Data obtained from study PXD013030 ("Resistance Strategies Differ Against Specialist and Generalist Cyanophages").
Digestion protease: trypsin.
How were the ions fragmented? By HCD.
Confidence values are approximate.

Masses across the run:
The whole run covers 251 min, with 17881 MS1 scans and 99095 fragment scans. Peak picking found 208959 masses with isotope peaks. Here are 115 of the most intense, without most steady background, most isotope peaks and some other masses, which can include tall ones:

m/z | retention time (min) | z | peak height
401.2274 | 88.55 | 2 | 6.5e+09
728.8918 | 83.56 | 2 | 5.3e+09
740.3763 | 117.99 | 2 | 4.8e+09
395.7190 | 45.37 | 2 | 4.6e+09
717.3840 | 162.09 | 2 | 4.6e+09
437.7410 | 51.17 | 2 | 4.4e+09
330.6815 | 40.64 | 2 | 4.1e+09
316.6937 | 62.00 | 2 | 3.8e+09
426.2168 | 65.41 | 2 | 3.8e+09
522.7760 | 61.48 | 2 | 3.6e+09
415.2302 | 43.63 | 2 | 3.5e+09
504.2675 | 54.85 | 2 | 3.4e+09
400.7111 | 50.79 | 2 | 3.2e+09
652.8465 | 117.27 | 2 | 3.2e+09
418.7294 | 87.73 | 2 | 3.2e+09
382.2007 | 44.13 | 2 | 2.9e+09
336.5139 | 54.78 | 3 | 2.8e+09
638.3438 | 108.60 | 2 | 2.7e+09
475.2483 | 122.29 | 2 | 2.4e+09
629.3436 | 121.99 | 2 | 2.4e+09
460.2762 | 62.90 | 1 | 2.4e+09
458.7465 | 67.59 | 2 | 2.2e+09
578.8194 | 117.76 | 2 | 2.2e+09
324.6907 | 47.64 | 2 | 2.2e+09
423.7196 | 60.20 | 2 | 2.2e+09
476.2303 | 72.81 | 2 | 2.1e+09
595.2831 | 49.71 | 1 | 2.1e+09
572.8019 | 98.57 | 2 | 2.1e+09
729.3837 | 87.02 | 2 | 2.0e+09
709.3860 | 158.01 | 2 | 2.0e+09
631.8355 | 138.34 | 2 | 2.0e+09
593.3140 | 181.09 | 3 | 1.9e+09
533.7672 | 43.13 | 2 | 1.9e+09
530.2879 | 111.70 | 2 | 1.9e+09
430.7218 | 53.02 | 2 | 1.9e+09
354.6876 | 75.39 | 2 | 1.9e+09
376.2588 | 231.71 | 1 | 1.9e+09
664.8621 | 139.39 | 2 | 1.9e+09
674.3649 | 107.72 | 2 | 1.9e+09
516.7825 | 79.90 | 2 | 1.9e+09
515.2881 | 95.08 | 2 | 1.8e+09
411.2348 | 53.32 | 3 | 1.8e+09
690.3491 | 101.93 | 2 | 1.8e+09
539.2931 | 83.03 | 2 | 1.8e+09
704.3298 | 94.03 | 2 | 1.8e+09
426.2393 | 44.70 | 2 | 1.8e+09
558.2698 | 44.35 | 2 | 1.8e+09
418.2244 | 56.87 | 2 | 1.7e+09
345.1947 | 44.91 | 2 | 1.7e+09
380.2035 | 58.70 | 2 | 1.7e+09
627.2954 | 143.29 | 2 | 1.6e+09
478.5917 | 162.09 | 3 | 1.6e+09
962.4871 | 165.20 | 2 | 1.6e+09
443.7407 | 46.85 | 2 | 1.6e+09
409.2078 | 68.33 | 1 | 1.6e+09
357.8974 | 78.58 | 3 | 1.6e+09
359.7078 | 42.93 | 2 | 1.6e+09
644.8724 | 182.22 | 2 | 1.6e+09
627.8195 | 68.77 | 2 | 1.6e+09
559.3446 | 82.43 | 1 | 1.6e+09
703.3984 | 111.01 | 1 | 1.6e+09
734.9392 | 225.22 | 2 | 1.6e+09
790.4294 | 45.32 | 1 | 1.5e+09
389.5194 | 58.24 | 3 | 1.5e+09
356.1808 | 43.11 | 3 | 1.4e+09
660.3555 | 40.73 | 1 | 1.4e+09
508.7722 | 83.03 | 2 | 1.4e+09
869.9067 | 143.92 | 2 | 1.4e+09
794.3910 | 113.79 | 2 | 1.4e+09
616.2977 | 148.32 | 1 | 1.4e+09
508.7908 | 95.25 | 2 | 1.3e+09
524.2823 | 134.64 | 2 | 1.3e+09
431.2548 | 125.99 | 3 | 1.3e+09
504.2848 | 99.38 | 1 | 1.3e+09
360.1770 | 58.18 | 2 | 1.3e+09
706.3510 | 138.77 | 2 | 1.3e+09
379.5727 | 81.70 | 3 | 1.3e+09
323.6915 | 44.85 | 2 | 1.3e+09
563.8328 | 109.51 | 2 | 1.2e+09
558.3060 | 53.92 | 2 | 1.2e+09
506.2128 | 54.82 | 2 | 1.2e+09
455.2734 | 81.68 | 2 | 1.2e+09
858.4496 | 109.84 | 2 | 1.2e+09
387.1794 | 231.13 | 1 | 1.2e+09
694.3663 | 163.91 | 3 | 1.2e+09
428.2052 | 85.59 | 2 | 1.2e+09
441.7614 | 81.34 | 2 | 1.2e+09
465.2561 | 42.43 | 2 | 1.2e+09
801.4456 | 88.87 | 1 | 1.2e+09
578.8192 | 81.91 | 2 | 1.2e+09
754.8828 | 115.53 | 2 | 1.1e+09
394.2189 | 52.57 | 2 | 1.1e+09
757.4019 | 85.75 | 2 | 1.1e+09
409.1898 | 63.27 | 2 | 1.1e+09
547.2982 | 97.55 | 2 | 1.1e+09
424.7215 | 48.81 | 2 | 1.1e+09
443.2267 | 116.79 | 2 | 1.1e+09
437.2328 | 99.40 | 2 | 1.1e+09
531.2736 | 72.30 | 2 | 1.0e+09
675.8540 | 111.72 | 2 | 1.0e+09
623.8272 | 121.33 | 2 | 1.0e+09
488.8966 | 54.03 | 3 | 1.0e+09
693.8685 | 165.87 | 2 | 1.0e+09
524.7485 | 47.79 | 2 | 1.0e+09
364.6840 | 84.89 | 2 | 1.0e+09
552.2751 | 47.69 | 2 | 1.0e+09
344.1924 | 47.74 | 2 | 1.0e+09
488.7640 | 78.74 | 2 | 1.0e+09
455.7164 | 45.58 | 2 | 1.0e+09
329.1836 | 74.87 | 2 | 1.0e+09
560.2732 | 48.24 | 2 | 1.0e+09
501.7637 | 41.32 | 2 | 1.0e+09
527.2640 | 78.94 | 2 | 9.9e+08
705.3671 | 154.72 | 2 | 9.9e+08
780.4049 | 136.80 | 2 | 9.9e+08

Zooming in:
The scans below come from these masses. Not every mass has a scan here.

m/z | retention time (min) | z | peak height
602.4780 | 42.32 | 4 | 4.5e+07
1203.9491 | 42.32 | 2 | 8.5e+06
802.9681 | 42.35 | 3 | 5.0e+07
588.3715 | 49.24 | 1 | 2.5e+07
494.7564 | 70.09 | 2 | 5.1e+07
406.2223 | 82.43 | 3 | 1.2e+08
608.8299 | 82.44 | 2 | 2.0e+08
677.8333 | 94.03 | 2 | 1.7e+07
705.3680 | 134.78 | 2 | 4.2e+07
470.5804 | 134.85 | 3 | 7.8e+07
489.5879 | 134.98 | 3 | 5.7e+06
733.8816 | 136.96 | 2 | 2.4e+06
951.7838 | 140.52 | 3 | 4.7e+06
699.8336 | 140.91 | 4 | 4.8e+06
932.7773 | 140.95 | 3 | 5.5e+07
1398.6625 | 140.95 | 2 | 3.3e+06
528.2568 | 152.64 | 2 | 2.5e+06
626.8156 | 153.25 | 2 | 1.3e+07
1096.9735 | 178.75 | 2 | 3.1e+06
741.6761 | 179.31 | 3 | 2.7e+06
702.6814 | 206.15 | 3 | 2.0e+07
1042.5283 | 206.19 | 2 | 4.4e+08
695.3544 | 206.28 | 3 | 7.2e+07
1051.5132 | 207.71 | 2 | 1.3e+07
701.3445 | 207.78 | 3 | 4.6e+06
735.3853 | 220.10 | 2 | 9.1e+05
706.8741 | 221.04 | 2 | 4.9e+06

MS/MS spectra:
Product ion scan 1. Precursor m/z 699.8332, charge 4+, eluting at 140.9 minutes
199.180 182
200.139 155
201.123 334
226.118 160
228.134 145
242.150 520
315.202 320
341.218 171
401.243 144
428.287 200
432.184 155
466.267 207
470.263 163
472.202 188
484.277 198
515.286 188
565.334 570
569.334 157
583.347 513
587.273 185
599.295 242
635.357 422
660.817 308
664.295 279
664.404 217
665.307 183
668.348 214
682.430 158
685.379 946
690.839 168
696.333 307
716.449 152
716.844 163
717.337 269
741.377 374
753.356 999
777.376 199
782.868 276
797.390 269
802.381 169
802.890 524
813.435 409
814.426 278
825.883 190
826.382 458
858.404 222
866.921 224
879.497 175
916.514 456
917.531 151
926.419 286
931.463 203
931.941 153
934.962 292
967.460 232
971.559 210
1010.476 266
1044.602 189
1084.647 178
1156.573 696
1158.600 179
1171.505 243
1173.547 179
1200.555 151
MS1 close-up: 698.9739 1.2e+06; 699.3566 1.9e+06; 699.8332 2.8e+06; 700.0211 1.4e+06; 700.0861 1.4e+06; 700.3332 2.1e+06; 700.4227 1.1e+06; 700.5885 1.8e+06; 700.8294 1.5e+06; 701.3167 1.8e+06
Rank 1: VTGDQYISAEQVNAFC(cam)GSKPEPEAAK [fairly confident, 90%]
Peaks accounted for: 200.139 y2-H2O+, 201.123 b2+, 515.286 y5+, 660.817 y12++, 664.295 b6+, 696.333 y13++, 741.377 y7+, 753.356 y14++, 777.376 b7+, 802.890 y15++, 858.404 y16-NH3++, 866.921 y16++, 1010.476 y19++, 1173.547 y11+

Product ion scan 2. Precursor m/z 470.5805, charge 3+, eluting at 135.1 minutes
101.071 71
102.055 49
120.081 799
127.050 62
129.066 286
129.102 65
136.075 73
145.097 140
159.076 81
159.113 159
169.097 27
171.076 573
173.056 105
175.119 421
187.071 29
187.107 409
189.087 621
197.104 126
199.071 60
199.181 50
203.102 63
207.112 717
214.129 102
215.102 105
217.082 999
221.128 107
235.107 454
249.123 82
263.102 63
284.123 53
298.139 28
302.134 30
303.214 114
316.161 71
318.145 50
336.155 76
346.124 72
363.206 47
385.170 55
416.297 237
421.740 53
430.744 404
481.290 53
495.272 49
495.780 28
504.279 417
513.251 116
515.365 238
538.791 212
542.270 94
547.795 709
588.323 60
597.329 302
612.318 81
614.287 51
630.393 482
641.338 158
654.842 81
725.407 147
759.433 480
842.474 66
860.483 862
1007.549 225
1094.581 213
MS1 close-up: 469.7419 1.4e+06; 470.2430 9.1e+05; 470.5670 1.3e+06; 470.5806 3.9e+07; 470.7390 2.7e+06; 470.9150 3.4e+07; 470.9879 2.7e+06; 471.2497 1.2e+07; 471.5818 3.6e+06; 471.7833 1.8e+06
Rank 1: TDVSFTEDVLKR [confident, 99%]
Peaks accounted for: 102.055 imm E, 120.081 imm F, 159.113 VS-CO internal, 169.097 VS-H2O internal, 175.119 y1+, 187.107 VS internal, 189.087 a2+, 199.071 b2-H2O+, 207.112 SF-CO internal, 215.102 DV internal, 217.082 b2+, 221.128 FT-CO internal, 235.107 SF internal, 249.123 FT internal, 284.123 DVS-H2O internal, 298.139 b3-H2O+, 302.134 DVS internal, 303.214 y2+, 318.145 SFT-H2O internal, 336.155 SFT internal, 346.124 TED internal, 385.170 b4-H2O+, 416.297 y3+, 421.740 y7-H2O++, 430.744 y7++, 495.272 y8-H2O++, 504.279 y8++, 515.365 y4+, 538.791 y9-H2O++, 547.795 y9++, 588.323 y10-H2O++, 597.329 y10++, 630.393 y5+, 654.842 y11++, 759.433 y6+, 842.474 y7-H2O+, 860.483 y7+, 1007.549 y8+, 1094.581 y9+

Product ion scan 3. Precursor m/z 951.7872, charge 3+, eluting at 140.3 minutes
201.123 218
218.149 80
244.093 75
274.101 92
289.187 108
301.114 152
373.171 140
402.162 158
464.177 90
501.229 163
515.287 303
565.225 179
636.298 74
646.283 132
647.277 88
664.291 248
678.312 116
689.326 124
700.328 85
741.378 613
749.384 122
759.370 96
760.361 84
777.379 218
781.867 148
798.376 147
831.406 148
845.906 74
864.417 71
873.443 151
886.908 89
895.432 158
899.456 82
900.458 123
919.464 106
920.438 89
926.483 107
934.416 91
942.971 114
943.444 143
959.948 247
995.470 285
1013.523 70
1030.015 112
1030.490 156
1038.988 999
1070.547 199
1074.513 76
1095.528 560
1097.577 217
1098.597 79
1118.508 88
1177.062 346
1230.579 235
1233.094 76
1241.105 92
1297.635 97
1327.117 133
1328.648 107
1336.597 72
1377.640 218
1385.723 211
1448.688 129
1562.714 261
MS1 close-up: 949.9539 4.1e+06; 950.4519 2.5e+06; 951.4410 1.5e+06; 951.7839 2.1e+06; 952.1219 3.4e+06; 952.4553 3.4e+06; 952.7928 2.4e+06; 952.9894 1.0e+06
Against scan 1, the neutral mass is about 57.04 Da heavier. Recurring here: scan 1's b2+, b6+, b7+, y5+ and y7+. Moved by the same mass, divided by the ion's charge: that scan's y11+ to 1230.579, y12++ to 689.326, y14++ to 781.867, y15++ to 831.406, y16++ to 895.432.
Rank 1: VTGDQYISAEQVNAFC(cam)GSK(cam)PEPEAAK [fairly confident, 90%]
Peaks accounted for: 201.123 b2+, 218.149 y2+, 244.093 DQ internal, 274.101 TGD internal, 289.187 y3+, 301.114 GDQ internal, 373.171 b4+, 402.162 TGDQ internal, 464.177 GDQY internal, 501.229 b5+, 515.287 y5+, 636.298 a6+, 646.283 b6-H2O+, 647.277 b6-NH3+, 664.291 b6+, 689.326 y12++, 741.378 y7+, 749.384 a7+, 759.370 b7-H2O+, 760.361 b7-NH3+, 777.379 b7+, 781.867 y14++, 831.406 y15++, 864.417 b8+, 886.908 y16-NH3++, 895.432 y16++, 926.483 y8+, 959.948 y17++, 995.470 y18++, 1013.523 y9+, 1038.988 y19++, 1070.547 y10+, 1095.528 y20++, 1177.062 y21++, 1230.579 y11+, 1241.105 y22++, 1327.117 y24++, 1377.640 y12+, 1448.688 y13+, 1562.714 y14+

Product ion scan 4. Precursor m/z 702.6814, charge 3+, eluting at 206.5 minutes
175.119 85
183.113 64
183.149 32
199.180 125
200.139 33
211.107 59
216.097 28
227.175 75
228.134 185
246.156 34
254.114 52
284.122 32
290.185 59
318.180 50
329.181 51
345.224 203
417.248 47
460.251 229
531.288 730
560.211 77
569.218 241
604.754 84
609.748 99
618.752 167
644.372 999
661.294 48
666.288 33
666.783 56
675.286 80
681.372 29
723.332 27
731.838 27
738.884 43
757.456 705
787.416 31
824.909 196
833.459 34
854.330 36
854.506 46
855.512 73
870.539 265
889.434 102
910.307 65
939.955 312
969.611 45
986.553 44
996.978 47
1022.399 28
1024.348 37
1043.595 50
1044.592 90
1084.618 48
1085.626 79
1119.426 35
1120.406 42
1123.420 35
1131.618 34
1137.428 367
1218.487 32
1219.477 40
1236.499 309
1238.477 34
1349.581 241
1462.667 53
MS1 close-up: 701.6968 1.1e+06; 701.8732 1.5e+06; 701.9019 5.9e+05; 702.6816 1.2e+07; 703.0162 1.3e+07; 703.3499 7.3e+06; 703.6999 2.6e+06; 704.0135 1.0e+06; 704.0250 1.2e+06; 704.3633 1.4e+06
Rank 1: LNTEGDDSPADVLILADVAR plus a sodium ion in place of a proton (+21.982 Da), site not determined [fairly confident, 90%]
Peaks accounted for: 175.119 y1+, 199.180 LI-CO internal, 200.139 a2+, 211.107 b2-NH3+, 216.097 NT internal, 227.175 LI internal, 228.134 b2+, 246.156 y2+, 284.122 PAD internal, 329.181 b3+, 345.224 y3+, 460.251 y4+, 531.288 y5+, 644.372 y6+, 738.884 y14++, 757.456 y7+, 824.909 y16++, 870.539 y8+, 889.434 y17++, 939.955 y18++, 969.611 y9+, 996.978 y19++, 1022.399 b10+, 1119.426 b11-H2O+, 1120.406 b11-NH3+, 1137.428 b11+, 1218.487 b12-H2O+, 1219.477 b12-NH3+, 1236.499 b12+, 1349.581 b13+, 1462.667 b14+

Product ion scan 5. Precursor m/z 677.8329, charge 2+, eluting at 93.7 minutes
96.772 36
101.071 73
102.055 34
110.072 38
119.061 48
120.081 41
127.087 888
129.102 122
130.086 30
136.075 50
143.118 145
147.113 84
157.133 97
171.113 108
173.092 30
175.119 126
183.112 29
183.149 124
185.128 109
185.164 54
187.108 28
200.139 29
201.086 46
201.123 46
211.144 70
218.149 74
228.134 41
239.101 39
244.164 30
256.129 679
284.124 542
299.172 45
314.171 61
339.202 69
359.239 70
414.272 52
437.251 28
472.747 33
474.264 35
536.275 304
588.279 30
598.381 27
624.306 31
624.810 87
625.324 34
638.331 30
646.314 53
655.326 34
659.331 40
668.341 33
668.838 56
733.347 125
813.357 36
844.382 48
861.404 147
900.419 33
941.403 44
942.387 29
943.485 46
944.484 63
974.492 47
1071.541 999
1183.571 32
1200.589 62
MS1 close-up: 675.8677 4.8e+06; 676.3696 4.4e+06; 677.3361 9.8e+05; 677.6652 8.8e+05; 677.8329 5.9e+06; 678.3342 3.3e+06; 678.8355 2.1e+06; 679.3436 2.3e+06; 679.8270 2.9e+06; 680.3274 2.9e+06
Rank 1: (cam)-PEPIQSGDDALR [fairly confident, 85%]; something else [doubtful, 15%]
Peaks accounted for: 101.071 imm Q, 102.055 imm E, 127.087 a1+, 157.133 AL-CO internal, 175.119 y1+, 183.149 PI-CO internal, 185.128 AL internal, 211.144 PI internal, 256.129 a2+, 284.124 b2+, 339.202 PIQ internal, 359.239 y3+, 474.264 y4+, 536.275 y10++, 646.314 y6+, 733.347 y7+, 844.382 y8-NH3+, 861.404 y8+, 974.492 y9+, 1071.541 y10+, 1200.589 y11+

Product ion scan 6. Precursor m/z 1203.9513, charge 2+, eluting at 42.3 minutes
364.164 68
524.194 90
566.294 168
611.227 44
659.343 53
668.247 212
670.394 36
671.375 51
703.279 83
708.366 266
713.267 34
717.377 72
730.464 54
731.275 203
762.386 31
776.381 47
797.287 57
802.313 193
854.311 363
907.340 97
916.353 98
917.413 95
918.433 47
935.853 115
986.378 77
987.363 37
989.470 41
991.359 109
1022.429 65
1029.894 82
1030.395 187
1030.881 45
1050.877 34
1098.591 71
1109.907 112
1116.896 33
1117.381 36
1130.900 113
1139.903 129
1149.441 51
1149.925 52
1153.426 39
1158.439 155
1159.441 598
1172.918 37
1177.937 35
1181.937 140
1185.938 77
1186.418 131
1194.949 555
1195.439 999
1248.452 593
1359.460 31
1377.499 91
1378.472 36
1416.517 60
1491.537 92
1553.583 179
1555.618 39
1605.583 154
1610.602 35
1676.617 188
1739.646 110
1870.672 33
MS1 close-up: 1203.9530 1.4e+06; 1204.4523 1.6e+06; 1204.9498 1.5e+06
Rank 1: TSC(cam)STGHANNEPC(cam)HGEGSC(cam)GC(cam)K [confident, 99%]
Peaks accounted for: 364.164 y3+, 524.194 y4+, 611.227 y5+, 668.247 y6+, 703.279 a7+, 713.267 b7-H2O+, 731.275 b7+, 797.287 y7+, 802.313 b8+, 854.311 y8+, 907.340 y16++, 916.353 b9+, 935.853 y17++, 986.378 y18++, 1029.894 y19++, 1030.395 b10+, 1050.877 b20++, 1109.907 y20++, 1130.900 b21++, 1153.426 y21++, 1159.441 b11+, 1194.949 parent-H2O++, 1195.439 parent-NH3++, 1248.452 y11+, 1377.499 y12+, 1416.517 b13+, 1491.537 y13+, 1553.583 b14+, 1605.583 y14+, 1610.602 b15+, 1676.617 y15+, 1739.646 b16+

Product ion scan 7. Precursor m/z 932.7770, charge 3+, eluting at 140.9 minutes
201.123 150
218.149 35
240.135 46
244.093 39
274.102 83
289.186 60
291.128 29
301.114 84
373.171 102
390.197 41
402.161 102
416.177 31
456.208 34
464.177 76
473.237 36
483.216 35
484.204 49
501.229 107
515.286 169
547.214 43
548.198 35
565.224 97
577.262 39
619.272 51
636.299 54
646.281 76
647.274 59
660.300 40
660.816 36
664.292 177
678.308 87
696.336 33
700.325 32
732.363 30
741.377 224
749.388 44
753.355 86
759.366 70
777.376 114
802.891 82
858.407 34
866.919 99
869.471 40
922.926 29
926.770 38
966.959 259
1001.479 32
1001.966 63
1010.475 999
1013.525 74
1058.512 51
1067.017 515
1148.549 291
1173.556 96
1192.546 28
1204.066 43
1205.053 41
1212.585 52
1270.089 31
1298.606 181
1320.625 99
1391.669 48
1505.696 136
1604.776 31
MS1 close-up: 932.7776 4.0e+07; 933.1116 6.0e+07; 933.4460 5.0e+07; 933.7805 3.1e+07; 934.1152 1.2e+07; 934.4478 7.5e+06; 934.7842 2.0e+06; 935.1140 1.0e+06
Same neutral mass as scan 1, at another charge and at about the same time. The peaks in common include that scan's y7+, y11+, y12++, y13++, y14++, y15++, y16++ and y19++.
Rank 1: VTGDQYISAEQVNAFC(cam)GSKPEPEAAK [confident, 99%]
Peaks accounted for: 201.123 b2+, 218.149 y2+, 240.135 b3-H2O+, 244.093 DQ internal, 274.102 TGD internal, 289.186 y3+, 301.114 GDQ internal, 373.171 b4+, 402.161 TGDQ internal, 416.177 SAEQ internal, 464.177 GDQY internal, 473.237 a5+, 483.216 b5-H2O+, 484.204 b5-NH3+, 501.229 b5+, 515.286 y5+, 636.299 a6+, 646.281 b6-H2O+, 660.816 y12++, 664.292 b6+, 696.336 y13++, 741.377 y7+, 753.355 y14++, 759.366 b7-H2O+, 777.376 b7+, 802.891 y15++, 858.407 y16-NH3++, 866.919 y16++, 869.471 y8+, 922.926 y17-NH3++, 926.770 parent-H2O+++, 966.959 y18++, 1001.479 y19-H2O++, 1001.966 y19-NH3++, 1010.475 y19++, 1013.525 y10+, 1058.512 y20-NH3++, 1067.017 y20++, 1148.549 y21++, 1173.556 y11+, 1192.546 b11+, 1204.066 y22-NH3++, 1212.585 y22++, 1270.089 y23++, 1298.606 y24++, 1320.625 y12+, 1391.669 y13+, 1505.696 y14+, 1604.776 y15+

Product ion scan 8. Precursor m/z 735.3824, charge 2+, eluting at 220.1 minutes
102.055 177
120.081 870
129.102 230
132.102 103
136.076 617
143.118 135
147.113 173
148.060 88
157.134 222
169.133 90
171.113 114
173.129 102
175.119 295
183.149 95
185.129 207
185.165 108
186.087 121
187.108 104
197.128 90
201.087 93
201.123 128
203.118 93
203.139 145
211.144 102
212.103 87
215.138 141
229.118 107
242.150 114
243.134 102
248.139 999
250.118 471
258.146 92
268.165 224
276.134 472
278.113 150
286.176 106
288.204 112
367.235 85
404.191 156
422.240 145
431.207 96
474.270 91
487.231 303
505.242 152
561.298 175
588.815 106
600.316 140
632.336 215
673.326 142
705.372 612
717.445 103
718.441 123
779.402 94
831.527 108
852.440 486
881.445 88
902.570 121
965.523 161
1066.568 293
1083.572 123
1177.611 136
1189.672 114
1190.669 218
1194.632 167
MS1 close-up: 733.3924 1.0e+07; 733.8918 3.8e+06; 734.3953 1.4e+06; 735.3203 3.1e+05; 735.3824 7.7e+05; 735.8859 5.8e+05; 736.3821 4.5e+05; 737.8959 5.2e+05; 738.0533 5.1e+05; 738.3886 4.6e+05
Rank 1: (cam)-AFQTIFPWFQK [leaning, 70%]; something else [doubtful, 30%]
Peaks accounted for: 120.081 imm F, 129.102 y1-H2O+, 147.113 y1+, 197.128 TI-H2O internal, 215.138 TI internal, 248.139 a2+, 258.146 y2-NH3+, 276.134 b2+, 404.191 b3+, 422.240 y3+, 431.207 FPW internal, 487.231 b4-H2O+, 505.242 b4+, 588.815 y9-H2O++, 600.316 b5-H2O+, 705.372 y5+, 852.440 y6+, 965.523 y7+, 1066.568 y8+, 1177.611 y9-NH3+, 1194.632 y9+

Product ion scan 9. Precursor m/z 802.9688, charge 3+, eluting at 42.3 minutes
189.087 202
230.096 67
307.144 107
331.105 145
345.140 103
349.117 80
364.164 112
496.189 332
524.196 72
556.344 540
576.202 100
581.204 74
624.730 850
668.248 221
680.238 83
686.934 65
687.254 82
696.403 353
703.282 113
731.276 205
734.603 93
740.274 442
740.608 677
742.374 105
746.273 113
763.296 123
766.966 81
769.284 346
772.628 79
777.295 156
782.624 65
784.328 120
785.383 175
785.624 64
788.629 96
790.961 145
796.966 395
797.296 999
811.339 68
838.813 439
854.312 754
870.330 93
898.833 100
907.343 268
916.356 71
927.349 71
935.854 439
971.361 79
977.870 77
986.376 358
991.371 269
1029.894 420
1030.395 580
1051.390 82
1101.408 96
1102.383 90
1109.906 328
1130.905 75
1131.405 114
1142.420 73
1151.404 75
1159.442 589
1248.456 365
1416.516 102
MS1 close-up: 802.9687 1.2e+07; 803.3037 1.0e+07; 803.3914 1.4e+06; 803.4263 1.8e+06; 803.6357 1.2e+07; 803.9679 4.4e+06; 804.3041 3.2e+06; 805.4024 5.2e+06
The same neutral mass as scan 6, at another charge and at about the same time. Recurring here: that scan's y7+, y8+, y11+, y16++, y17++, y18++, y19++ and y20++.
Rank 1: TSC(cam)STGHANNEPC(cam)HGEGSC(cam)GC(cam)K [confident, 99%]
Peaks accounted for: 189.087 b2+, 307.144 y2+, 331.105 b3-H2O+, 349.117 b3+, 364.164 y3+, 496.189 y9++, 524.196 y4+, 576.202 y10++, 624.730 y11++, 668.248 y6+, 686.934 y19+++, 703.282 a7+, 731.276 b7+, 740.274 y20+++, 740.608 y20+++ iso1, 746.273 y13++, 769.284 y21+++, 777.295 b14++, 796.966 parent-H2O+++, 797.296 y7+, 838.813 y15++, 854.312 y8+, 870.330 b16++, 898.833 b17++, 907.343 y16++, 916.356 b9+, 935.854 y17++, 977.870 y18-NH3++, 986.376 y18++, 991.371 y9+, 1029.894 y19++, 1030.395 b10+, 1109.906 y20++, 1130.905 b21++, 1131.405 b21++ iso1, 1142.420 b11-NH3+, 1151.404 y10+, 1159.442 b11+, 1248.456 y11+, 1416.516 b13+

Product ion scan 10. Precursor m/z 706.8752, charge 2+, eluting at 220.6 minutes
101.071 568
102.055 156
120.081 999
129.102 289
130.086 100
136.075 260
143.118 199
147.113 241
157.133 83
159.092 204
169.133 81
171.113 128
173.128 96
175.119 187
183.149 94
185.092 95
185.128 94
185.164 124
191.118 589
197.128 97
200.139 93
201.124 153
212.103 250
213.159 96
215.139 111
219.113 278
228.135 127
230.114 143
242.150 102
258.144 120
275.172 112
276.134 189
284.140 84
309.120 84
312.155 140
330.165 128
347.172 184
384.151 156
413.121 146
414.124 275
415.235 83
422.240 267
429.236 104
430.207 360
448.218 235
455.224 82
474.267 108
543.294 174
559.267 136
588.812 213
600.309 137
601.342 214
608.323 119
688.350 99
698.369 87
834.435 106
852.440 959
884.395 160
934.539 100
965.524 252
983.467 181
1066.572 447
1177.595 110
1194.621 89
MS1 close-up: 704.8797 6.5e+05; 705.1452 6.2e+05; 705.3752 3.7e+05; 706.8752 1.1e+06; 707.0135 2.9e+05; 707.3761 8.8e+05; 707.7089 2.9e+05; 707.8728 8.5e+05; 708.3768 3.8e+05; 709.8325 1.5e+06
Rank 1: AFQTIFPWFQK [confident, 99%]
Peaks accounted for: 101.071 imm Q, 120.081 imm F, 129.102 y1-H2O+, 130.086 y1-NH3+, 147.113 y1+, 159.092 imm W, 191.118 a2+, 197.128 TI-H2O internal, 212.103 QT-H2O internal, 215.139 TI internal, 219.113 b2+, 230.114 QT internal, 258.144 y2-NH3+, 275.172 y2+, 276.134 FQ internal, 284.140 PW internal, 347.172 b3+, 422.240 y3+, 430.207 b4-H2O+, 448.218 b4+, 543.294 b5-H2O+, 559.267 PWFQ internal, 588.812 y9-H2O++, 608.323 y4+, 688.350 y5-NH3+, 852.440 y6+, 965.524 y7+, 1066.572 y8+, 1177.595 y9-NH3+, 1194.621 y9+

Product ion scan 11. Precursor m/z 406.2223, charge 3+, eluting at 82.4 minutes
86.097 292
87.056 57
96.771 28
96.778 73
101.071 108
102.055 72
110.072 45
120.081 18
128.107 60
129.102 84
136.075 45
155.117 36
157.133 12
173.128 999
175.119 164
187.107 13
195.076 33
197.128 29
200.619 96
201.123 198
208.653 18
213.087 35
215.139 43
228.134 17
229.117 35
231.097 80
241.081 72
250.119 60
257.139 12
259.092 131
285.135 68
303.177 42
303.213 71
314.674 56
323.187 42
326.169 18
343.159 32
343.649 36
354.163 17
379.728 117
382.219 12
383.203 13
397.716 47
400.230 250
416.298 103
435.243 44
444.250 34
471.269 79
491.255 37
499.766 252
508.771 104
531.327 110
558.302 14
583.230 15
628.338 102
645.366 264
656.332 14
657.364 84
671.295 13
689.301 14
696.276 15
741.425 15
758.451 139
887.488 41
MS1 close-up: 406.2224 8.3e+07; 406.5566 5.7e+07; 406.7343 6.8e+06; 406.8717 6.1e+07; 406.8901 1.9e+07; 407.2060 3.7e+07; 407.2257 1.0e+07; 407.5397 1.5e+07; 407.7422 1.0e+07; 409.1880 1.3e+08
Rank 1: TVEEINDLKR [confident, 99%]
Peaks accounted for: 86.097 imm L/I, 87.056 imm N, 102.055 imm E, 173.128 a2+, 175.119 y1+, 201.123 b2+, 208.653 y3++, 228.134 IN internal, 229.117 VE internal, 231.097 EE-CO internal, 241.081 EE-H2O internal, 259.092 EE internal, 303.213 y2+, 314.674 y5-NH3++, 323.187 y5++, 343.159 IND internal, 379.728 y6++, 416.298 y3+, 435.243 y7-H2O++, 444.250 y7++, 499.766 y8-H2O++, 508.771 y8++, 531.327 y4+, 558.302 y9++, 628.338 y5-NH3+, 645.366 y5+, 741.425 y6-NH3+, 758.451 y6+, 887.488 y7+

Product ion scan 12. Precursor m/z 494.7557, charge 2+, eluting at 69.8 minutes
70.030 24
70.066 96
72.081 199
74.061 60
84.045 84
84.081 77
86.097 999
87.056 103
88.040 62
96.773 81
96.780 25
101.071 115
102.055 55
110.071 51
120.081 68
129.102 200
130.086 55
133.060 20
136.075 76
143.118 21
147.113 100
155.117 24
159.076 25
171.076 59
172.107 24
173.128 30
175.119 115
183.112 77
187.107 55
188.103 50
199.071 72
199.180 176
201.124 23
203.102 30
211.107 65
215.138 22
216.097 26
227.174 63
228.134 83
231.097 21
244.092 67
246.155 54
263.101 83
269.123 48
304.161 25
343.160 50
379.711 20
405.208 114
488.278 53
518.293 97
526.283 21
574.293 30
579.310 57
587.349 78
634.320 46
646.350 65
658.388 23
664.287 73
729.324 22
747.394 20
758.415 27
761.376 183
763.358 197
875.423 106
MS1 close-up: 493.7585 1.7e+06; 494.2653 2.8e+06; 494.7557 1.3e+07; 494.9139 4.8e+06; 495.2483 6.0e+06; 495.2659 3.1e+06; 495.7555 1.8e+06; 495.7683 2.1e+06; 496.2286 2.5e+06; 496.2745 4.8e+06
Rank 1: LNDQLTER [confident, 99%]
Peaks accounted for: 74.061 imm T, 84.045 imm E-H2O, 86.097 imm L/I, 87.056 imm N, 88.040 imm D, 101.071 imm Q, 102.055 imm E, 175.119 y1+, 211.107 b2-NH3+, 228.134 b2+, 304.161 y2+, 343.160 b3+, 405.208 y3+, 518.293 y4+, 646.350 y5+, 761.376 y6+, 875.423 y7+

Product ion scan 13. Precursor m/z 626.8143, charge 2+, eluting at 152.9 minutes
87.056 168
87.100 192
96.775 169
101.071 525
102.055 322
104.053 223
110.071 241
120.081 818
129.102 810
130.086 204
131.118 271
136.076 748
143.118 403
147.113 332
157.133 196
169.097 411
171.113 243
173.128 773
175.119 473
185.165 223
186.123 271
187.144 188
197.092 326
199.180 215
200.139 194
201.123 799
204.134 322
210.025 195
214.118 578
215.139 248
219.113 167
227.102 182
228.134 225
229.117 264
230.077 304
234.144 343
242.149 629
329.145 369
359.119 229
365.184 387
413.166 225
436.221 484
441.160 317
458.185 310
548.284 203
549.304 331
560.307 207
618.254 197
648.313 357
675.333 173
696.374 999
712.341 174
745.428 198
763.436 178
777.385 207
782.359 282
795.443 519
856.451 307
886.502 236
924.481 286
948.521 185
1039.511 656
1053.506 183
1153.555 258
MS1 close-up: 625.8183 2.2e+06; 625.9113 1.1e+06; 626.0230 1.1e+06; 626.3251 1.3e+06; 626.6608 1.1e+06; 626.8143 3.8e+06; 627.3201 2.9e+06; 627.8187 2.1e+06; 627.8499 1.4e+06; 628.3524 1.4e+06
Rank 1: VNDEVFLAMSK [confident, 99%]
Peaks accounted for: 87.056 imm N, 102.055 imm E, 104.053 imm M, 120.081 imm F, 129.102 y1-H2O+, 130.086 y1-NH3+, 147.113 y1+, 186.123 a2+, 197.092 b2-NH3+, 214.118 b2+, 234.144 y2+, 329.145 b3+, 359.119 NDE internal, 365.184 y3+, 436.221 y4+, 441.160 b4-NH3+, 458.185 b4+, 549.304 y5+, 696.374 y6+, 795.443 y7+, 924.481 y8+, 1039.511 y9+, 1153.555 y10+

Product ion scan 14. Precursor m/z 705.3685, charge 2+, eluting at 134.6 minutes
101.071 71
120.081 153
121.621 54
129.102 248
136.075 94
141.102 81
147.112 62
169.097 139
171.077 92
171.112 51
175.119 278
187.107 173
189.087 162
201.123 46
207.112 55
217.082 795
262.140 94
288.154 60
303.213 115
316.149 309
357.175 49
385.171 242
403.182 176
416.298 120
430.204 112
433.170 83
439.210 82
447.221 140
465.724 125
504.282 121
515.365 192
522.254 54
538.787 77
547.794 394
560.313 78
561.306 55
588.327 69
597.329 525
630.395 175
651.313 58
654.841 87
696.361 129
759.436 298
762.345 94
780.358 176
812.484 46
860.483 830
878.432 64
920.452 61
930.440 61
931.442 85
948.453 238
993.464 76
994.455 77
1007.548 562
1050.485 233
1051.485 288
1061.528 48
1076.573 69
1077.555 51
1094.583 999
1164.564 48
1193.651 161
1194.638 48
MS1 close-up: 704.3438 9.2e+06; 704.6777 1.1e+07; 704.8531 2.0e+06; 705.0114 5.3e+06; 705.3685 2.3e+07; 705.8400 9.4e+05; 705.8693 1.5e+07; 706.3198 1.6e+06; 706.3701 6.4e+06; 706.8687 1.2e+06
The same neutral mass as scan 2, in a different charge state and at about the same time. Recurring here: that scan's y6+, y7+, y8+, y8++, y9+, y9++, y10++ and y11++.
Rank 1: TDVSFTEDVLKR [confident, 99%]
Peaks accounted for: 120.081 imm F, 169.097 VS-H2O internal, 175.119 y1+, 187.107 VS internal, 189.087 a2+, 217.082 b2+, 288.154 a3+, 303.213 y2+, 316.149 b3+, 385.171 b4-H2O+, 403.182 b4+, 416.298 y3+, 504.282 y8++, 515.365 y4+, 538.787 y9-H2O++, 547.794 y9++, 588.327 y10-H2O++, 597.329 y10++, 630.395 y5+, 654.841 y11++, 696.361 parent-H2O++, 759.436 y6+, 860.483 y7+, 1007.548 y8+, 1076.573 y9-H2O+, 1077.555 y9-NH3+, 1094.583 y9+, 1193.651 y10+

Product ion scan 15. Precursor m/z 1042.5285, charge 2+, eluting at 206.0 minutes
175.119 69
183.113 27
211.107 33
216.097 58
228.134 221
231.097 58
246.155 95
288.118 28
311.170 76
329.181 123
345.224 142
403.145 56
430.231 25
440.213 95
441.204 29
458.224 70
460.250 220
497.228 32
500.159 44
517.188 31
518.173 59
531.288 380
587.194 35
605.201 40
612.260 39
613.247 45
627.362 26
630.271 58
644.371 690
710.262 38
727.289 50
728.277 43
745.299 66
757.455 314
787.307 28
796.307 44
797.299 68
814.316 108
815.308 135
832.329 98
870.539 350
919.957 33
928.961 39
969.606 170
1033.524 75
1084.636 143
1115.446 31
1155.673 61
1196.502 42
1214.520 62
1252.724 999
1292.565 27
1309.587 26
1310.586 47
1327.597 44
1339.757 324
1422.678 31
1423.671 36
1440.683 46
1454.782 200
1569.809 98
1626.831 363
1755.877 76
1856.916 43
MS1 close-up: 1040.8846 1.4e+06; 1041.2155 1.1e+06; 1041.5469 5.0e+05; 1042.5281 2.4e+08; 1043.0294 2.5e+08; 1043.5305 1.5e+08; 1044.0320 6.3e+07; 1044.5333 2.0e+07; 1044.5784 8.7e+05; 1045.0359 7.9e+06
Compared with scan 4, this peptide measures about 21.98 Da lighter. Recurring here: scan 4's y2+, y3+, y4+, y5+, y6+, y7+, y8+ and y9+. Shifted by that mass, divided by the ion's charge: scan 4's b11+ to 1115.446, b12+ to 1214.520, b13+ to 1327.597, b14+ to 1440.683, y18++ to 928.961.
Rank 1: LNTEGDDSPADVLILADVAR [confident, 99%]
Peaks accounted for: 175.119 y1+, 211.107 b2-NH3+, 216.097 NT internal, 228.134 b2+, 231.097 TE internal, 246.155 y2+, 288.118 TEG internal, 311.170 b3-H2O+, 329.181 b3+, 345.224 y3+, 403.145 TEGD internal, 430.231 a4+, 440.213 b4-H2O+, 458.224 b4+, 460.250 y4+, 531.288 y5+, 612.260 b6-H2O+, 613.247 b6-NH3+, 630.271 b6+, 644.371 y6+, 727.289 b7-H2O+, 728.277 b7-NH3+, 745.299 b7+, 757.455 y7+, 814.316 b8-H2O+, 815.308 b8-NH3+, 832.329 b8+, 870.539 y8+, 919.957 y18-H2O++, 928.961 y18++, 969.606 y9+, 1033.524 parent-H2O++, 1084.636 y10+, 1115.446 b11+, 1155.673 y11+, 1196.502 b12-H2O+, 1214.520 b12+, 1252.724 y12+, 1309.587 b13-H2O+, 1327.597 b13+, 1339.757 y13+, 1422.678 b14-H2O+, 1423.671 b14-H2O+ iso1, 1440.683 b14+, 1454.782 y14+, 1569.809 y15+, 1626.831 y16+, 1755.877 y17+, 1856.916 y18+

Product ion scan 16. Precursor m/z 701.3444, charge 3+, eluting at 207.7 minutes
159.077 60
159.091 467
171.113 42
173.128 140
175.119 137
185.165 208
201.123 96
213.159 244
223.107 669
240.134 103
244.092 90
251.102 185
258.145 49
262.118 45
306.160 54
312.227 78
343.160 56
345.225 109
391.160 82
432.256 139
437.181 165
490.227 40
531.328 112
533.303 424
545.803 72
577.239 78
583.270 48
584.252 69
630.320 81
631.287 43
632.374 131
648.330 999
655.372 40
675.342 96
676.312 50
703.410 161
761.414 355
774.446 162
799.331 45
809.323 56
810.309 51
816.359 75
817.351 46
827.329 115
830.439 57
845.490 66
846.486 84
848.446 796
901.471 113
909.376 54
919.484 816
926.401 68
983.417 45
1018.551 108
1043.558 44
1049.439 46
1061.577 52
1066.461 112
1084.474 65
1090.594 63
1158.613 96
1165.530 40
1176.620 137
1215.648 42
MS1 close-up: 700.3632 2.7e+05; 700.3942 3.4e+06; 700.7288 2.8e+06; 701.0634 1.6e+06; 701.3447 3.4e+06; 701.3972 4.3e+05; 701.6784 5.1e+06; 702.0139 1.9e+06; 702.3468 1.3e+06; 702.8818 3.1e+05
Rank 1: SYWFNEVGTVASIDTSGIR [confident, 99%]
Peaks accounted for: 159.077 GT internal, 159.091 imm W, 171.113 VA internal, 173.128 TV-CO internal, 175.119 y1+, 201.123 TV internal, 223.107 a2+, 240.134 VGT-H2O internal, 244.092 NE internal, 251.102 b2+, 258.145 VGT internal, 262.118 FN internal, 343.160 NEV internal, 345.225 y3+, 391.160 FNE internal, 432.256 y4+, 437.181 b3+, 490.227 FNEV internal, 533.303 y5+, 577.239 WFNE internal, 584.252 b4+, 630.320 y6-H2O+, 648.330 y6+, 761.414 y7+, 809.323 b6-H2O+, 810.309 b6-NH3+, 827.329 b6+, 830.439 y8-H2O+, 848.446 y8+, 901.471 y9-H2O+, 909.376 b7-NH3+, 919.484 y9+, 926.401 b7+, 983.417 b8+, 1018.551 y10+, 1066.461 b9-H2O+, 1084.474 b9+, 1158.613 y12-H2O+, 1165.530 b10-H2O+, 1176.620 y12+

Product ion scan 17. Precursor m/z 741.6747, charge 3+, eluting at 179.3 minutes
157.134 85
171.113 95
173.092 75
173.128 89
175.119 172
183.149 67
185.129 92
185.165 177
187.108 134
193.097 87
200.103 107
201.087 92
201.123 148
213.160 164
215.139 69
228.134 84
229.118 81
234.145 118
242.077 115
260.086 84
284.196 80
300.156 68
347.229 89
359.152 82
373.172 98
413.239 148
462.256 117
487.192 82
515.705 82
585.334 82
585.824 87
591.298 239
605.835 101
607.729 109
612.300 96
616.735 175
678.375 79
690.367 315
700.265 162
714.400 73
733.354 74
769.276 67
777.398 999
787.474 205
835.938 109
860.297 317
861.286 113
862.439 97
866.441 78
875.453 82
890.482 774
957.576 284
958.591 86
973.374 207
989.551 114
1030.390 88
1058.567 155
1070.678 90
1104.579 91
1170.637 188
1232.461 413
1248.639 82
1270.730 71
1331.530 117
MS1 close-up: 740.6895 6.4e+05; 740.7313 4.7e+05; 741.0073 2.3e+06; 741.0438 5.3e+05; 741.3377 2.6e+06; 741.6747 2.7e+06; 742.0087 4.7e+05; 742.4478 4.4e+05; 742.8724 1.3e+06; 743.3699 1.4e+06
Rank 1: DDFHNAC(cam)LGSDVLSVEDLSK via the M+2 peak [confident, 99%]
Peaks accounted for: 171.113 LG internal, 173.128 LS-CO internal, 185.165 VL-CO internal, 187.108 SV internal, 201.123 LS internal, 213.160 VL internal, 229.118 VE internal, 234.145 y2+, 242.077 GSD-H2O internal, 260.086 GSD internal, 347.229 y3+, 373.172 LGSD internal, 462.256 y4+, 487.192 b8++, 515.705 b9++, 591.298 y5+, 607.729 b11-H2O++, 616.735 b11++, 690.367 y6+, 700.265 b6+, 777.398 y7+, 860.297 b7+, 890.482 y8+, 973.374 b8+, 989.551 y9+, 1104.579 y10+, 1232.461 b11+, 1248.639 y12+, 1331.530 b12+

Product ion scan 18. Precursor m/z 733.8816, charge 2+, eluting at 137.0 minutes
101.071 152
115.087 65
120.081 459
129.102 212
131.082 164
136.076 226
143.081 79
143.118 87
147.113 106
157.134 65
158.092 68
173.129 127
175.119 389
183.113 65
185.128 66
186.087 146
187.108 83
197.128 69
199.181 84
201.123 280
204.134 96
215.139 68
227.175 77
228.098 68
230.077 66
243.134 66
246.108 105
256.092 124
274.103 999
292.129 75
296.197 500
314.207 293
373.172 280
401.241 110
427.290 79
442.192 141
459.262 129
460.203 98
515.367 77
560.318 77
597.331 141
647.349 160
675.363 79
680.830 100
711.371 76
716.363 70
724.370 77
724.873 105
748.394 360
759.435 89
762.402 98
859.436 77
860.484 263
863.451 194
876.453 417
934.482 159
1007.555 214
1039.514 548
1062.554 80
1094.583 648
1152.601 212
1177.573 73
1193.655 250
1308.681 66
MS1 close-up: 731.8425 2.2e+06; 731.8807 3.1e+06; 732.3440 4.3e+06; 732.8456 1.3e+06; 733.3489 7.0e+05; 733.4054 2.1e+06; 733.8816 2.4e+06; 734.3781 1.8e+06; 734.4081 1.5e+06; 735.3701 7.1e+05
Compared with scan 14, this peptide measures about 57.03 Da heavier. Shared peaks include that scan's y1+, y4+, y6+, y7+, y8+, y9+, y10+ and y10++. Moved by the same mass: that scan's b2+ to 274.103, b3+ to 373.172, b4+ to 460.203.
Rank 1: (cam)-TDVSFTEDVLKR [leaning, 80%]; something else [doubtful, 20%]
Peaks accounted for: 120.081 imm F, 131.082 a1+, 158.092 y1-NH3+, 175.119 y1+, 187.108 VS internal, 246.108 a2+, 256.092 b2-H2O+, 274.103 b2+, 373.172 b3+, 442.192 b4-H2O+, 460.203 b4+, 515.367 y4+, 597.331 y10++, 724.873 parent-H2O++, 759.435 y6+, 860.484 y7+, 1007.555 y8+, 1094.583 y9+, 1193.655 y10+, 1308.681 y11+

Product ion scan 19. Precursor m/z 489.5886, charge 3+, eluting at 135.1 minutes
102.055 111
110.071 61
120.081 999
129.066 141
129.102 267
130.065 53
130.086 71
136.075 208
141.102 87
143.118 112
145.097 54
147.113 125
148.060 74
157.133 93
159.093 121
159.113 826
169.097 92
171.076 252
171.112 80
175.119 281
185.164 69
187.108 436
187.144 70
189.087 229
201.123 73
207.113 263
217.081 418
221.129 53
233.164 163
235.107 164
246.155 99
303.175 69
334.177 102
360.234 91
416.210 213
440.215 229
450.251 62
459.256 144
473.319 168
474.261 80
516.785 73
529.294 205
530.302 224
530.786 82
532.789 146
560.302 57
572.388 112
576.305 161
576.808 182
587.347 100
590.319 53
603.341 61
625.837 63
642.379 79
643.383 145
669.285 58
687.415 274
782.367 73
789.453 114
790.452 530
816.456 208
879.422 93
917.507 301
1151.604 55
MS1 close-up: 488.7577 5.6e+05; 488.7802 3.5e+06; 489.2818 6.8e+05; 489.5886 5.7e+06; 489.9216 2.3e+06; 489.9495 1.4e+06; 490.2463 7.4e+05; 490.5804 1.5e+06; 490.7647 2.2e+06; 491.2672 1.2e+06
Against scan 14, the neutral mass is about 57.02 Da heavier. Shared peaks include scan 14's b2+ and y1+. Shifted by that mass: scan 14's y2+ to 360.234, y3+ to 473.319, y4+ to 572.388, y5+ to 687.415, y6+ to 816.456.
Rank 1: TDVSFTEDVLK(cam)R [fairly confident, 90%]
Peaks accounted for: 102.055 imm E, 120.081 imm F, 175.119 y1+, 189.087 a2+, 217.081 b2+, 334.177 VSF internal, 360.234 y2+, 450.251 y7-H2O++, 459.256 y7++, 473.319 y3+, 532.789 y8++, 572.388 y4+, 576.305 y9++, 576.808 y9++ iso1, 625.837 y10++, 687.415 y5+, 816.456 y6+, 917.507 y7+, 1151.604 y9+

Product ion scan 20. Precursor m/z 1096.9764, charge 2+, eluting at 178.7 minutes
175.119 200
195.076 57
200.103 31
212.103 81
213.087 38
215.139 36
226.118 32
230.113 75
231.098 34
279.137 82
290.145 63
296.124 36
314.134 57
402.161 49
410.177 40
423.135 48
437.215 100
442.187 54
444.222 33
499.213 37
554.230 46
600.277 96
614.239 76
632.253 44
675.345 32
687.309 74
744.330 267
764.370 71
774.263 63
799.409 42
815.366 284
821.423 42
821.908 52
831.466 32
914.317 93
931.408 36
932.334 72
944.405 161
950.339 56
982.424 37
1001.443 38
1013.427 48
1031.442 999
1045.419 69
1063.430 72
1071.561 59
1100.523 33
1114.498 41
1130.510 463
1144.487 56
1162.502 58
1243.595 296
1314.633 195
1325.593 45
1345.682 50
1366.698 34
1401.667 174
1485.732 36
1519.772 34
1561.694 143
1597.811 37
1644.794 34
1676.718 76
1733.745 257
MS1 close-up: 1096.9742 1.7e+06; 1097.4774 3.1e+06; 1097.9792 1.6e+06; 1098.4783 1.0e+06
Rank 1: ETTQGDC(cam)SALVSEAGSYFDR [confident, 99%]
Peaks accounted for: 175.119 y1+, 212.103 TQ-H2O internal, 213.087 b2-H2O+, 230.113 TQ internal, 231.098 b2+, 290.145 y2+, 314.134 b3-H2O+, 402.161 TQGD internal, 437.215 y3+, 499.213 b5-H2O+, 600.277 y4+, 614.239 b6-H2O+, 632.253 b6+, 687.309 y5+, 744.330 y6+, 815.366 y7+, 931.408 y17++, 932.334 b9-H2O+, 944.405 y8+, 1013.427 y9-H2O+, 1031.442 y9+, 1045.419 b10-H2O+, 1063.430 b10+, 1130.510 y10+, 1144.487 b11-H2O+, 1162.502 b11+, 1243.595 y11+, 1314.633 y12+, 1401.667 y13+, 1561.694 y14+, 1676.718 y15+, 1733.745 y16+

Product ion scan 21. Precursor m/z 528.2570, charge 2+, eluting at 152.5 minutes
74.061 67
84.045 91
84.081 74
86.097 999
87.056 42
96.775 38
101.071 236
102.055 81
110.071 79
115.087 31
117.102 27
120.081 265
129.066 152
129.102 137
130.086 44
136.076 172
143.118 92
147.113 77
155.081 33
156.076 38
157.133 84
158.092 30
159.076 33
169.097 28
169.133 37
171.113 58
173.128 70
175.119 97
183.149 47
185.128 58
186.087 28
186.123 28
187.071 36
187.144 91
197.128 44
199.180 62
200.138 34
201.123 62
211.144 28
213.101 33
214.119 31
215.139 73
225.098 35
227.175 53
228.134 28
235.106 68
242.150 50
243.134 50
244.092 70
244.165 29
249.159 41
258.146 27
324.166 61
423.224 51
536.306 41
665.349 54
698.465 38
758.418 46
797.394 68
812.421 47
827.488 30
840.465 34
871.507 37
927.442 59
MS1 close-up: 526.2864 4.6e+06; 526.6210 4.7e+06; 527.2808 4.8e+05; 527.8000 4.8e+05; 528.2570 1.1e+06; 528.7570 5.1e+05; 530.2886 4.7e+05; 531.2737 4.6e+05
Rank 1: GADFELFEK [confident, 99%]
Peaks accounted for: 84.045 imm E-H2O, 84.081 imm K-NH3, 86.097 imm L/I, 101.071 a2+, 102.055 imm E, 120.081 imm F, 129.066 b2+, 129.102 y1-H2O+, 130.086 y1-NH3+, 147.113 y1+, 159.076 AD-CO internal, 187.071 AD internal, 215.139 EL-CO internal, 243.134 EL internal, 244.092 b3+, 258.146 y2-H2O+, 423.224 y3+, 536.306 y4+, 665.349 y5+, 812.421 y6+, 927.442 y7+

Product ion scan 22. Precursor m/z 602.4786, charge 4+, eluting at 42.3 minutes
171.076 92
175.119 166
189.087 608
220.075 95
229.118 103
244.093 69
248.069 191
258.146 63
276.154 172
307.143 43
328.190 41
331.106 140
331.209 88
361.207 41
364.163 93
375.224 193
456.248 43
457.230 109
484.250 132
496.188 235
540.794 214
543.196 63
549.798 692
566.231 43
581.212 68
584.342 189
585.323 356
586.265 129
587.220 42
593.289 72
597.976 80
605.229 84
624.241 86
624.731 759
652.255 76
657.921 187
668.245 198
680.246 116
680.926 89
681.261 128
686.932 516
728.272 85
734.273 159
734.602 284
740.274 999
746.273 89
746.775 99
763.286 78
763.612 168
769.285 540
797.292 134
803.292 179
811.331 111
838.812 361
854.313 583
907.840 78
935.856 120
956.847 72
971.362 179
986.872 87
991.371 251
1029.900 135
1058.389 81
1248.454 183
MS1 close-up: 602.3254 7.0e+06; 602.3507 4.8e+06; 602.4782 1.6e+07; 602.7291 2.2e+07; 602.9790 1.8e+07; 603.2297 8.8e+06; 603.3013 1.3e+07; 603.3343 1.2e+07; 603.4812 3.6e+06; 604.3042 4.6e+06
Same neutral mass as scan 9, in a different charge state and at about the same time. Recurring here: that scan's y11++, y13++, y15++, y17++, y19++, y19+++, y20+++ and y21+++.
Rank 1: TSC(cam)STGHANNEPC(cam)HGEGSC(cam)GC(cam)K [confident, 99%]
Peaks accounted for: 171.076 b2-H2O+, 189.087 b2+, 220.075 SC(cam)-CO internal, 244.093 NE internal, 248.069 SC(cam) internal, 307.143 y2+, 331.106 b3-H2O+, 364.163 y3+, 496.188 y9++, 581.212 PC(cam)HGE internal, 597.976 parent-H2O++++, 605.229 y16+++, 624.241 y17+++, 624.731 y11++, 657.921 y18+++, 668.245 y6+, 680.246 y12-H2O++, 686.932 y19+++, 740.274 y20+++, 746.273 y13++, 746.775 y13++ iso1, 769.285 y21+++, 797.292 y7+, 803.292 y14++, 838.812 y15++, 854.313 y8+, 935.856 y17++, 991.371 y9+, 1029.900 y19++, 1248.454 y11+

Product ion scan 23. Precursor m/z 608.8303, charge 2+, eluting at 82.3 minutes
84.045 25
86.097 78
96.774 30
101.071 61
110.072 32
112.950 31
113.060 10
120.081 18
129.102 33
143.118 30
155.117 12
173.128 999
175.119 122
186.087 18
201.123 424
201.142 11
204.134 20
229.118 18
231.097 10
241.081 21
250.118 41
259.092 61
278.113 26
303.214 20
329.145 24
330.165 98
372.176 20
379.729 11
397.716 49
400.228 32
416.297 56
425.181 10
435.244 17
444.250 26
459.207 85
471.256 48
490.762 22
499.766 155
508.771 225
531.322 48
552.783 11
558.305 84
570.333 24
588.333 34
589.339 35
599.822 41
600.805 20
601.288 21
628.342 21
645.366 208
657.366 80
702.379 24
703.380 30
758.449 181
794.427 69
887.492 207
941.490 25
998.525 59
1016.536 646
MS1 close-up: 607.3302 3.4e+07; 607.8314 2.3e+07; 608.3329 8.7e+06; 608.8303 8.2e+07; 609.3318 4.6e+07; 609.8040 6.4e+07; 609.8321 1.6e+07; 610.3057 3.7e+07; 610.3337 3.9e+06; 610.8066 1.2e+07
The same neutral mass as scan 11, at another charge and at about the same time. The peaks in common include scan 11's y4+, y5+, y6+, y6++, y7+, y7++, y8++ and y9++.
Rank 1: TVEEINDLKR [confident, 99%]
Peaks accounted for: 84.045 imm E-H2O, 86.097 imm L/I, 173.128 a2+, 175.119 y1+, 201.123 b2+, 229.118 VE internal, 231.097 EE-CO internal, 241.081 EE-H2O internal, 259.092 EE internal, 303.214 y2+, 330.165 b3+, 372.176 EEI internal, 379.729 y6++, 416.297 y3+, 435.244 y7-H2O++, 444.250 y7++, 459.207 b4+, 471.256 NDLK internal, 499.766 y8-H2O++, 508.771 y8++, 531.322 y4+, 558.305 y9++, 599.822 parent-H2O++, 628.342 y5-NH3+, 645.366 y5+, 758.449 y6+, 887.492 y7+, 998.525 y8-H2O+, 1016.536 y8+
Probably co-isolated: NYFHSVAPQR (2+, m/z 609.80): 278.113 b2+, 400.228 y3+, 425.181 b3+, 570.333 y5+, 657.366 y6+, 794.427 y7+, 941.490 y8+

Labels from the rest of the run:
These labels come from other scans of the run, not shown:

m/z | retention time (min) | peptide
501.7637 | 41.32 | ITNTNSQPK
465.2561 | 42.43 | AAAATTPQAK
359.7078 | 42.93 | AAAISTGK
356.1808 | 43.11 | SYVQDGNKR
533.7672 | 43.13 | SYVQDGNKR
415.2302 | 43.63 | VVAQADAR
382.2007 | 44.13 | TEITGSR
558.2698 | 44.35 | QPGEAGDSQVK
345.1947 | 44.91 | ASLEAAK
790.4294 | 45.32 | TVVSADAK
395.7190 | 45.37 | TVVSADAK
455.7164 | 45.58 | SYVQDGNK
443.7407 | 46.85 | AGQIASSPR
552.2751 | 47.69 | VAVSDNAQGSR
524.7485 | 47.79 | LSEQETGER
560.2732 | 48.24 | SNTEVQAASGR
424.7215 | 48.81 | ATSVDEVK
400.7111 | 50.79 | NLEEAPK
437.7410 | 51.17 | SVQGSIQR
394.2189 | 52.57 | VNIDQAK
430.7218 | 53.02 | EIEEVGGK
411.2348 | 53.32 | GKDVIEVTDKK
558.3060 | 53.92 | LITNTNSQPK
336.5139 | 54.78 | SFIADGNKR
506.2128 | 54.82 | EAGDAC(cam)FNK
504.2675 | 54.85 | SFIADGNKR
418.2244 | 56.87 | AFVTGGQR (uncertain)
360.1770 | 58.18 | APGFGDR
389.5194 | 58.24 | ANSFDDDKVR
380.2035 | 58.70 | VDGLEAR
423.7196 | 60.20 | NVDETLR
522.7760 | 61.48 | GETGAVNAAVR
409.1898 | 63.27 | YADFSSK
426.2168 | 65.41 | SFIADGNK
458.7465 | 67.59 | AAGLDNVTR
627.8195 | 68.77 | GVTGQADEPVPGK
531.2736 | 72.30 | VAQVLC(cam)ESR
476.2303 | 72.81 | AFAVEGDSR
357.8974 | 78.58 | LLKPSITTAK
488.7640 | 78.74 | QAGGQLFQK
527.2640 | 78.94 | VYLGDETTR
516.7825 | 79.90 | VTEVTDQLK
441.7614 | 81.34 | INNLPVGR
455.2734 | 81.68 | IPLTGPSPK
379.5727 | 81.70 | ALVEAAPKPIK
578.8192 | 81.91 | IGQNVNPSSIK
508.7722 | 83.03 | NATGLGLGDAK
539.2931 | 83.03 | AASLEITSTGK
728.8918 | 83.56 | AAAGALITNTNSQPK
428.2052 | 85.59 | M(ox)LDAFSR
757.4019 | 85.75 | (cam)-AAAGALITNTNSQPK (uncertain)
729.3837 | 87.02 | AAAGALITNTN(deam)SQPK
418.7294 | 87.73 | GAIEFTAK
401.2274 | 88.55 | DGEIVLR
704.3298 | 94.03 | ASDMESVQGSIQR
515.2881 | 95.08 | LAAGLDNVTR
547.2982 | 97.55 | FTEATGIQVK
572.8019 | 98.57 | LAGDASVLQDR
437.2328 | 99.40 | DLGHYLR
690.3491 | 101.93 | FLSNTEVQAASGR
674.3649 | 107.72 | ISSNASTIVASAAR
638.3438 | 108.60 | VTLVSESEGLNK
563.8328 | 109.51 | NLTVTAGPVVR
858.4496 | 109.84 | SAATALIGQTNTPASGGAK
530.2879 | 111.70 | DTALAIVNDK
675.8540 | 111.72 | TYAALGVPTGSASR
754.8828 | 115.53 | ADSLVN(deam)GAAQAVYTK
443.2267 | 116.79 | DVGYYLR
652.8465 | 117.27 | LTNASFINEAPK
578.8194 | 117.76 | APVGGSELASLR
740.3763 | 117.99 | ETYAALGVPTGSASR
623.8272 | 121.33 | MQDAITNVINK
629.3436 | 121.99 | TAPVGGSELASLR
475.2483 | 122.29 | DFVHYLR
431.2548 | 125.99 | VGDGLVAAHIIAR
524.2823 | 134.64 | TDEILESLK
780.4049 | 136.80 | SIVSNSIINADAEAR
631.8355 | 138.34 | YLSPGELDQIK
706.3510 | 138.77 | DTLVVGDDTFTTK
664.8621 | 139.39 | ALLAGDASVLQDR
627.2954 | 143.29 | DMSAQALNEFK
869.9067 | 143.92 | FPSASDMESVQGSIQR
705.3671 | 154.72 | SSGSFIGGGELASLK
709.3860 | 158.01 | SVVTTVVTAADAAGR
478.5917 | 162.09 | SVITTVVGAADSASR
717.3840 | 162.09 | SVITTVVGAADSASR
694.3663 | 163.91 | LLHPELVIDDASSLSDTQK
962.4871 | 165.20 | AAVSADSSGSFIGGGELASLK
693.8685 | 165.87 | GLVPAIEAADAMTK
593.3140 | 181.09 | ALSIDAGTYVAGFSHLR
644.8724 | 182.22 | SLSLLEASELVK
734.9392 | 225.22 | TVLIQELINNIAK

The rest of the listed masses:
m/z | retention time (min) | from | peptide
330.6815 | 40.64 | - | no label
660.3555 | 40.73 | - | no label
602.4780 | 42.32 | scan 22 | TSC(cam)STGHANNEPC(cam)HGEGSC(cam)GC(cam)K
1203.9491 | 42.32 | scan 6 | TSC(cam)STGHANNEPC(cam)HGEGSC(cam)GC(cam)K
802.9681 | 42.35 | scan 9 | TSC(cam)STGHANNEPC(cam)HGEGSC(cam)GC(cam)K
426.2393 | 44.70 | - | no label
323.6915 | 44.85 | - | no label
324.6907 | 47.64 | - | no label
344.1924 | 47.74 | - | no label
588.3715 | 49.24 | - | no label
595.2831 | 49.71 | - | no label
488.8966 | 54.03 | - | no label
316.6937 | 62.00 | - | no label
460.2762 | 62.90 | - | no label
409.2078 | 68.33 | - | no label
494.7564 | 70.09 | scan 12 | LNDQLTER
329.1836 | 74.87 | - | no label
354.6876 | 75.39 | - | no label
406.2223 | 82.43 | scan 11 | TVEEINDLKR
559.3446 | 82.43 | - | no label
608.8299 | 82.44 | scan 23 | TVEEINDLKR
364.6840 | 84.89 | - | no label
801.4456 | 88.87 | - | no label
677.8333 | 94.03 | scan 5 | (cam)-PEPIQSGDDALR
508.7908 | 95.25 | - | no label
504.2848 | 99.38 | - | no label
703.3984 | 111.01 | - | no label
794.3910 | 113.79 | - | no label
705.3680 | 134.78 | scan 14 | TDVSFTEDVLKR
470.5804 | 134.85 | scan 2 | TDVSFTEDVLKR
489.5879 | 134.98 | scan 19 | TDVSFTEDVLK(cam)R
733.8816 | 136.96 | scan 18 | (cam)-TDVSFTEDVLKR (uncertain)
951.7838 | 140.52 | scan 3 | VTGDQYISAEQVNAFC(cam)GSK(cam)PEPEAAK
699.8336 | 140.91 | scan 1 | VTGDQYISAEQVNAFC(cam)GSKPEPEAAK
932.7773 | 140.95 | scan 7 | VTGDQYISAEQVNAFC(cam)GSKPEPEAAK
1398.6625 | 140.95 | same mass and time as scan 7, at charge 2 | VTGDQYISAEQVNAFC(cam)GSKPEPEAAK
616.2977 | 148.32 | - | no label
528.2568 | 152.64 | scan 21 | GADFELFEK
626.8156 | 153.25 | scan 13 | VNDEVFLAMSK
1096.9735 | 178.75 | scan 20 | ETTQGDC(cam)SALVSEAGSYFDR
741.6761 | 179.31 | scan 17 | DDFHNAC(cam)LGSDVLSVEDLSK via the M+2 peak
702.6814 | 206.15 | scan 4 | LNTEGDDSPADVLILADVAR with a sodium ion in place of a proton (+21.982 Da) (unlocalised)
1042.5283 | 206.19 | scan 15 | LNTEGDDSPADVLILADVAR
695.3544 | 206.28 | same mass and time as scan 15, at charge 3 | LNTEGDDSPADVLILADVAR
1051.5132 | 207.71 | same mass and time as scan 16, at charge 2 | SYWFNEVGTVASIDTSGIR
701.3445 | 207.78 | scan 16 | SYWFNEVGTVASIDTSGIR
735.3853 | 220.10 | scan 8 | (cam)-AFQTIFPWFQK (uncertain)
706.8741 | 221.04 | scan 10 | AFQTIFPWFQK
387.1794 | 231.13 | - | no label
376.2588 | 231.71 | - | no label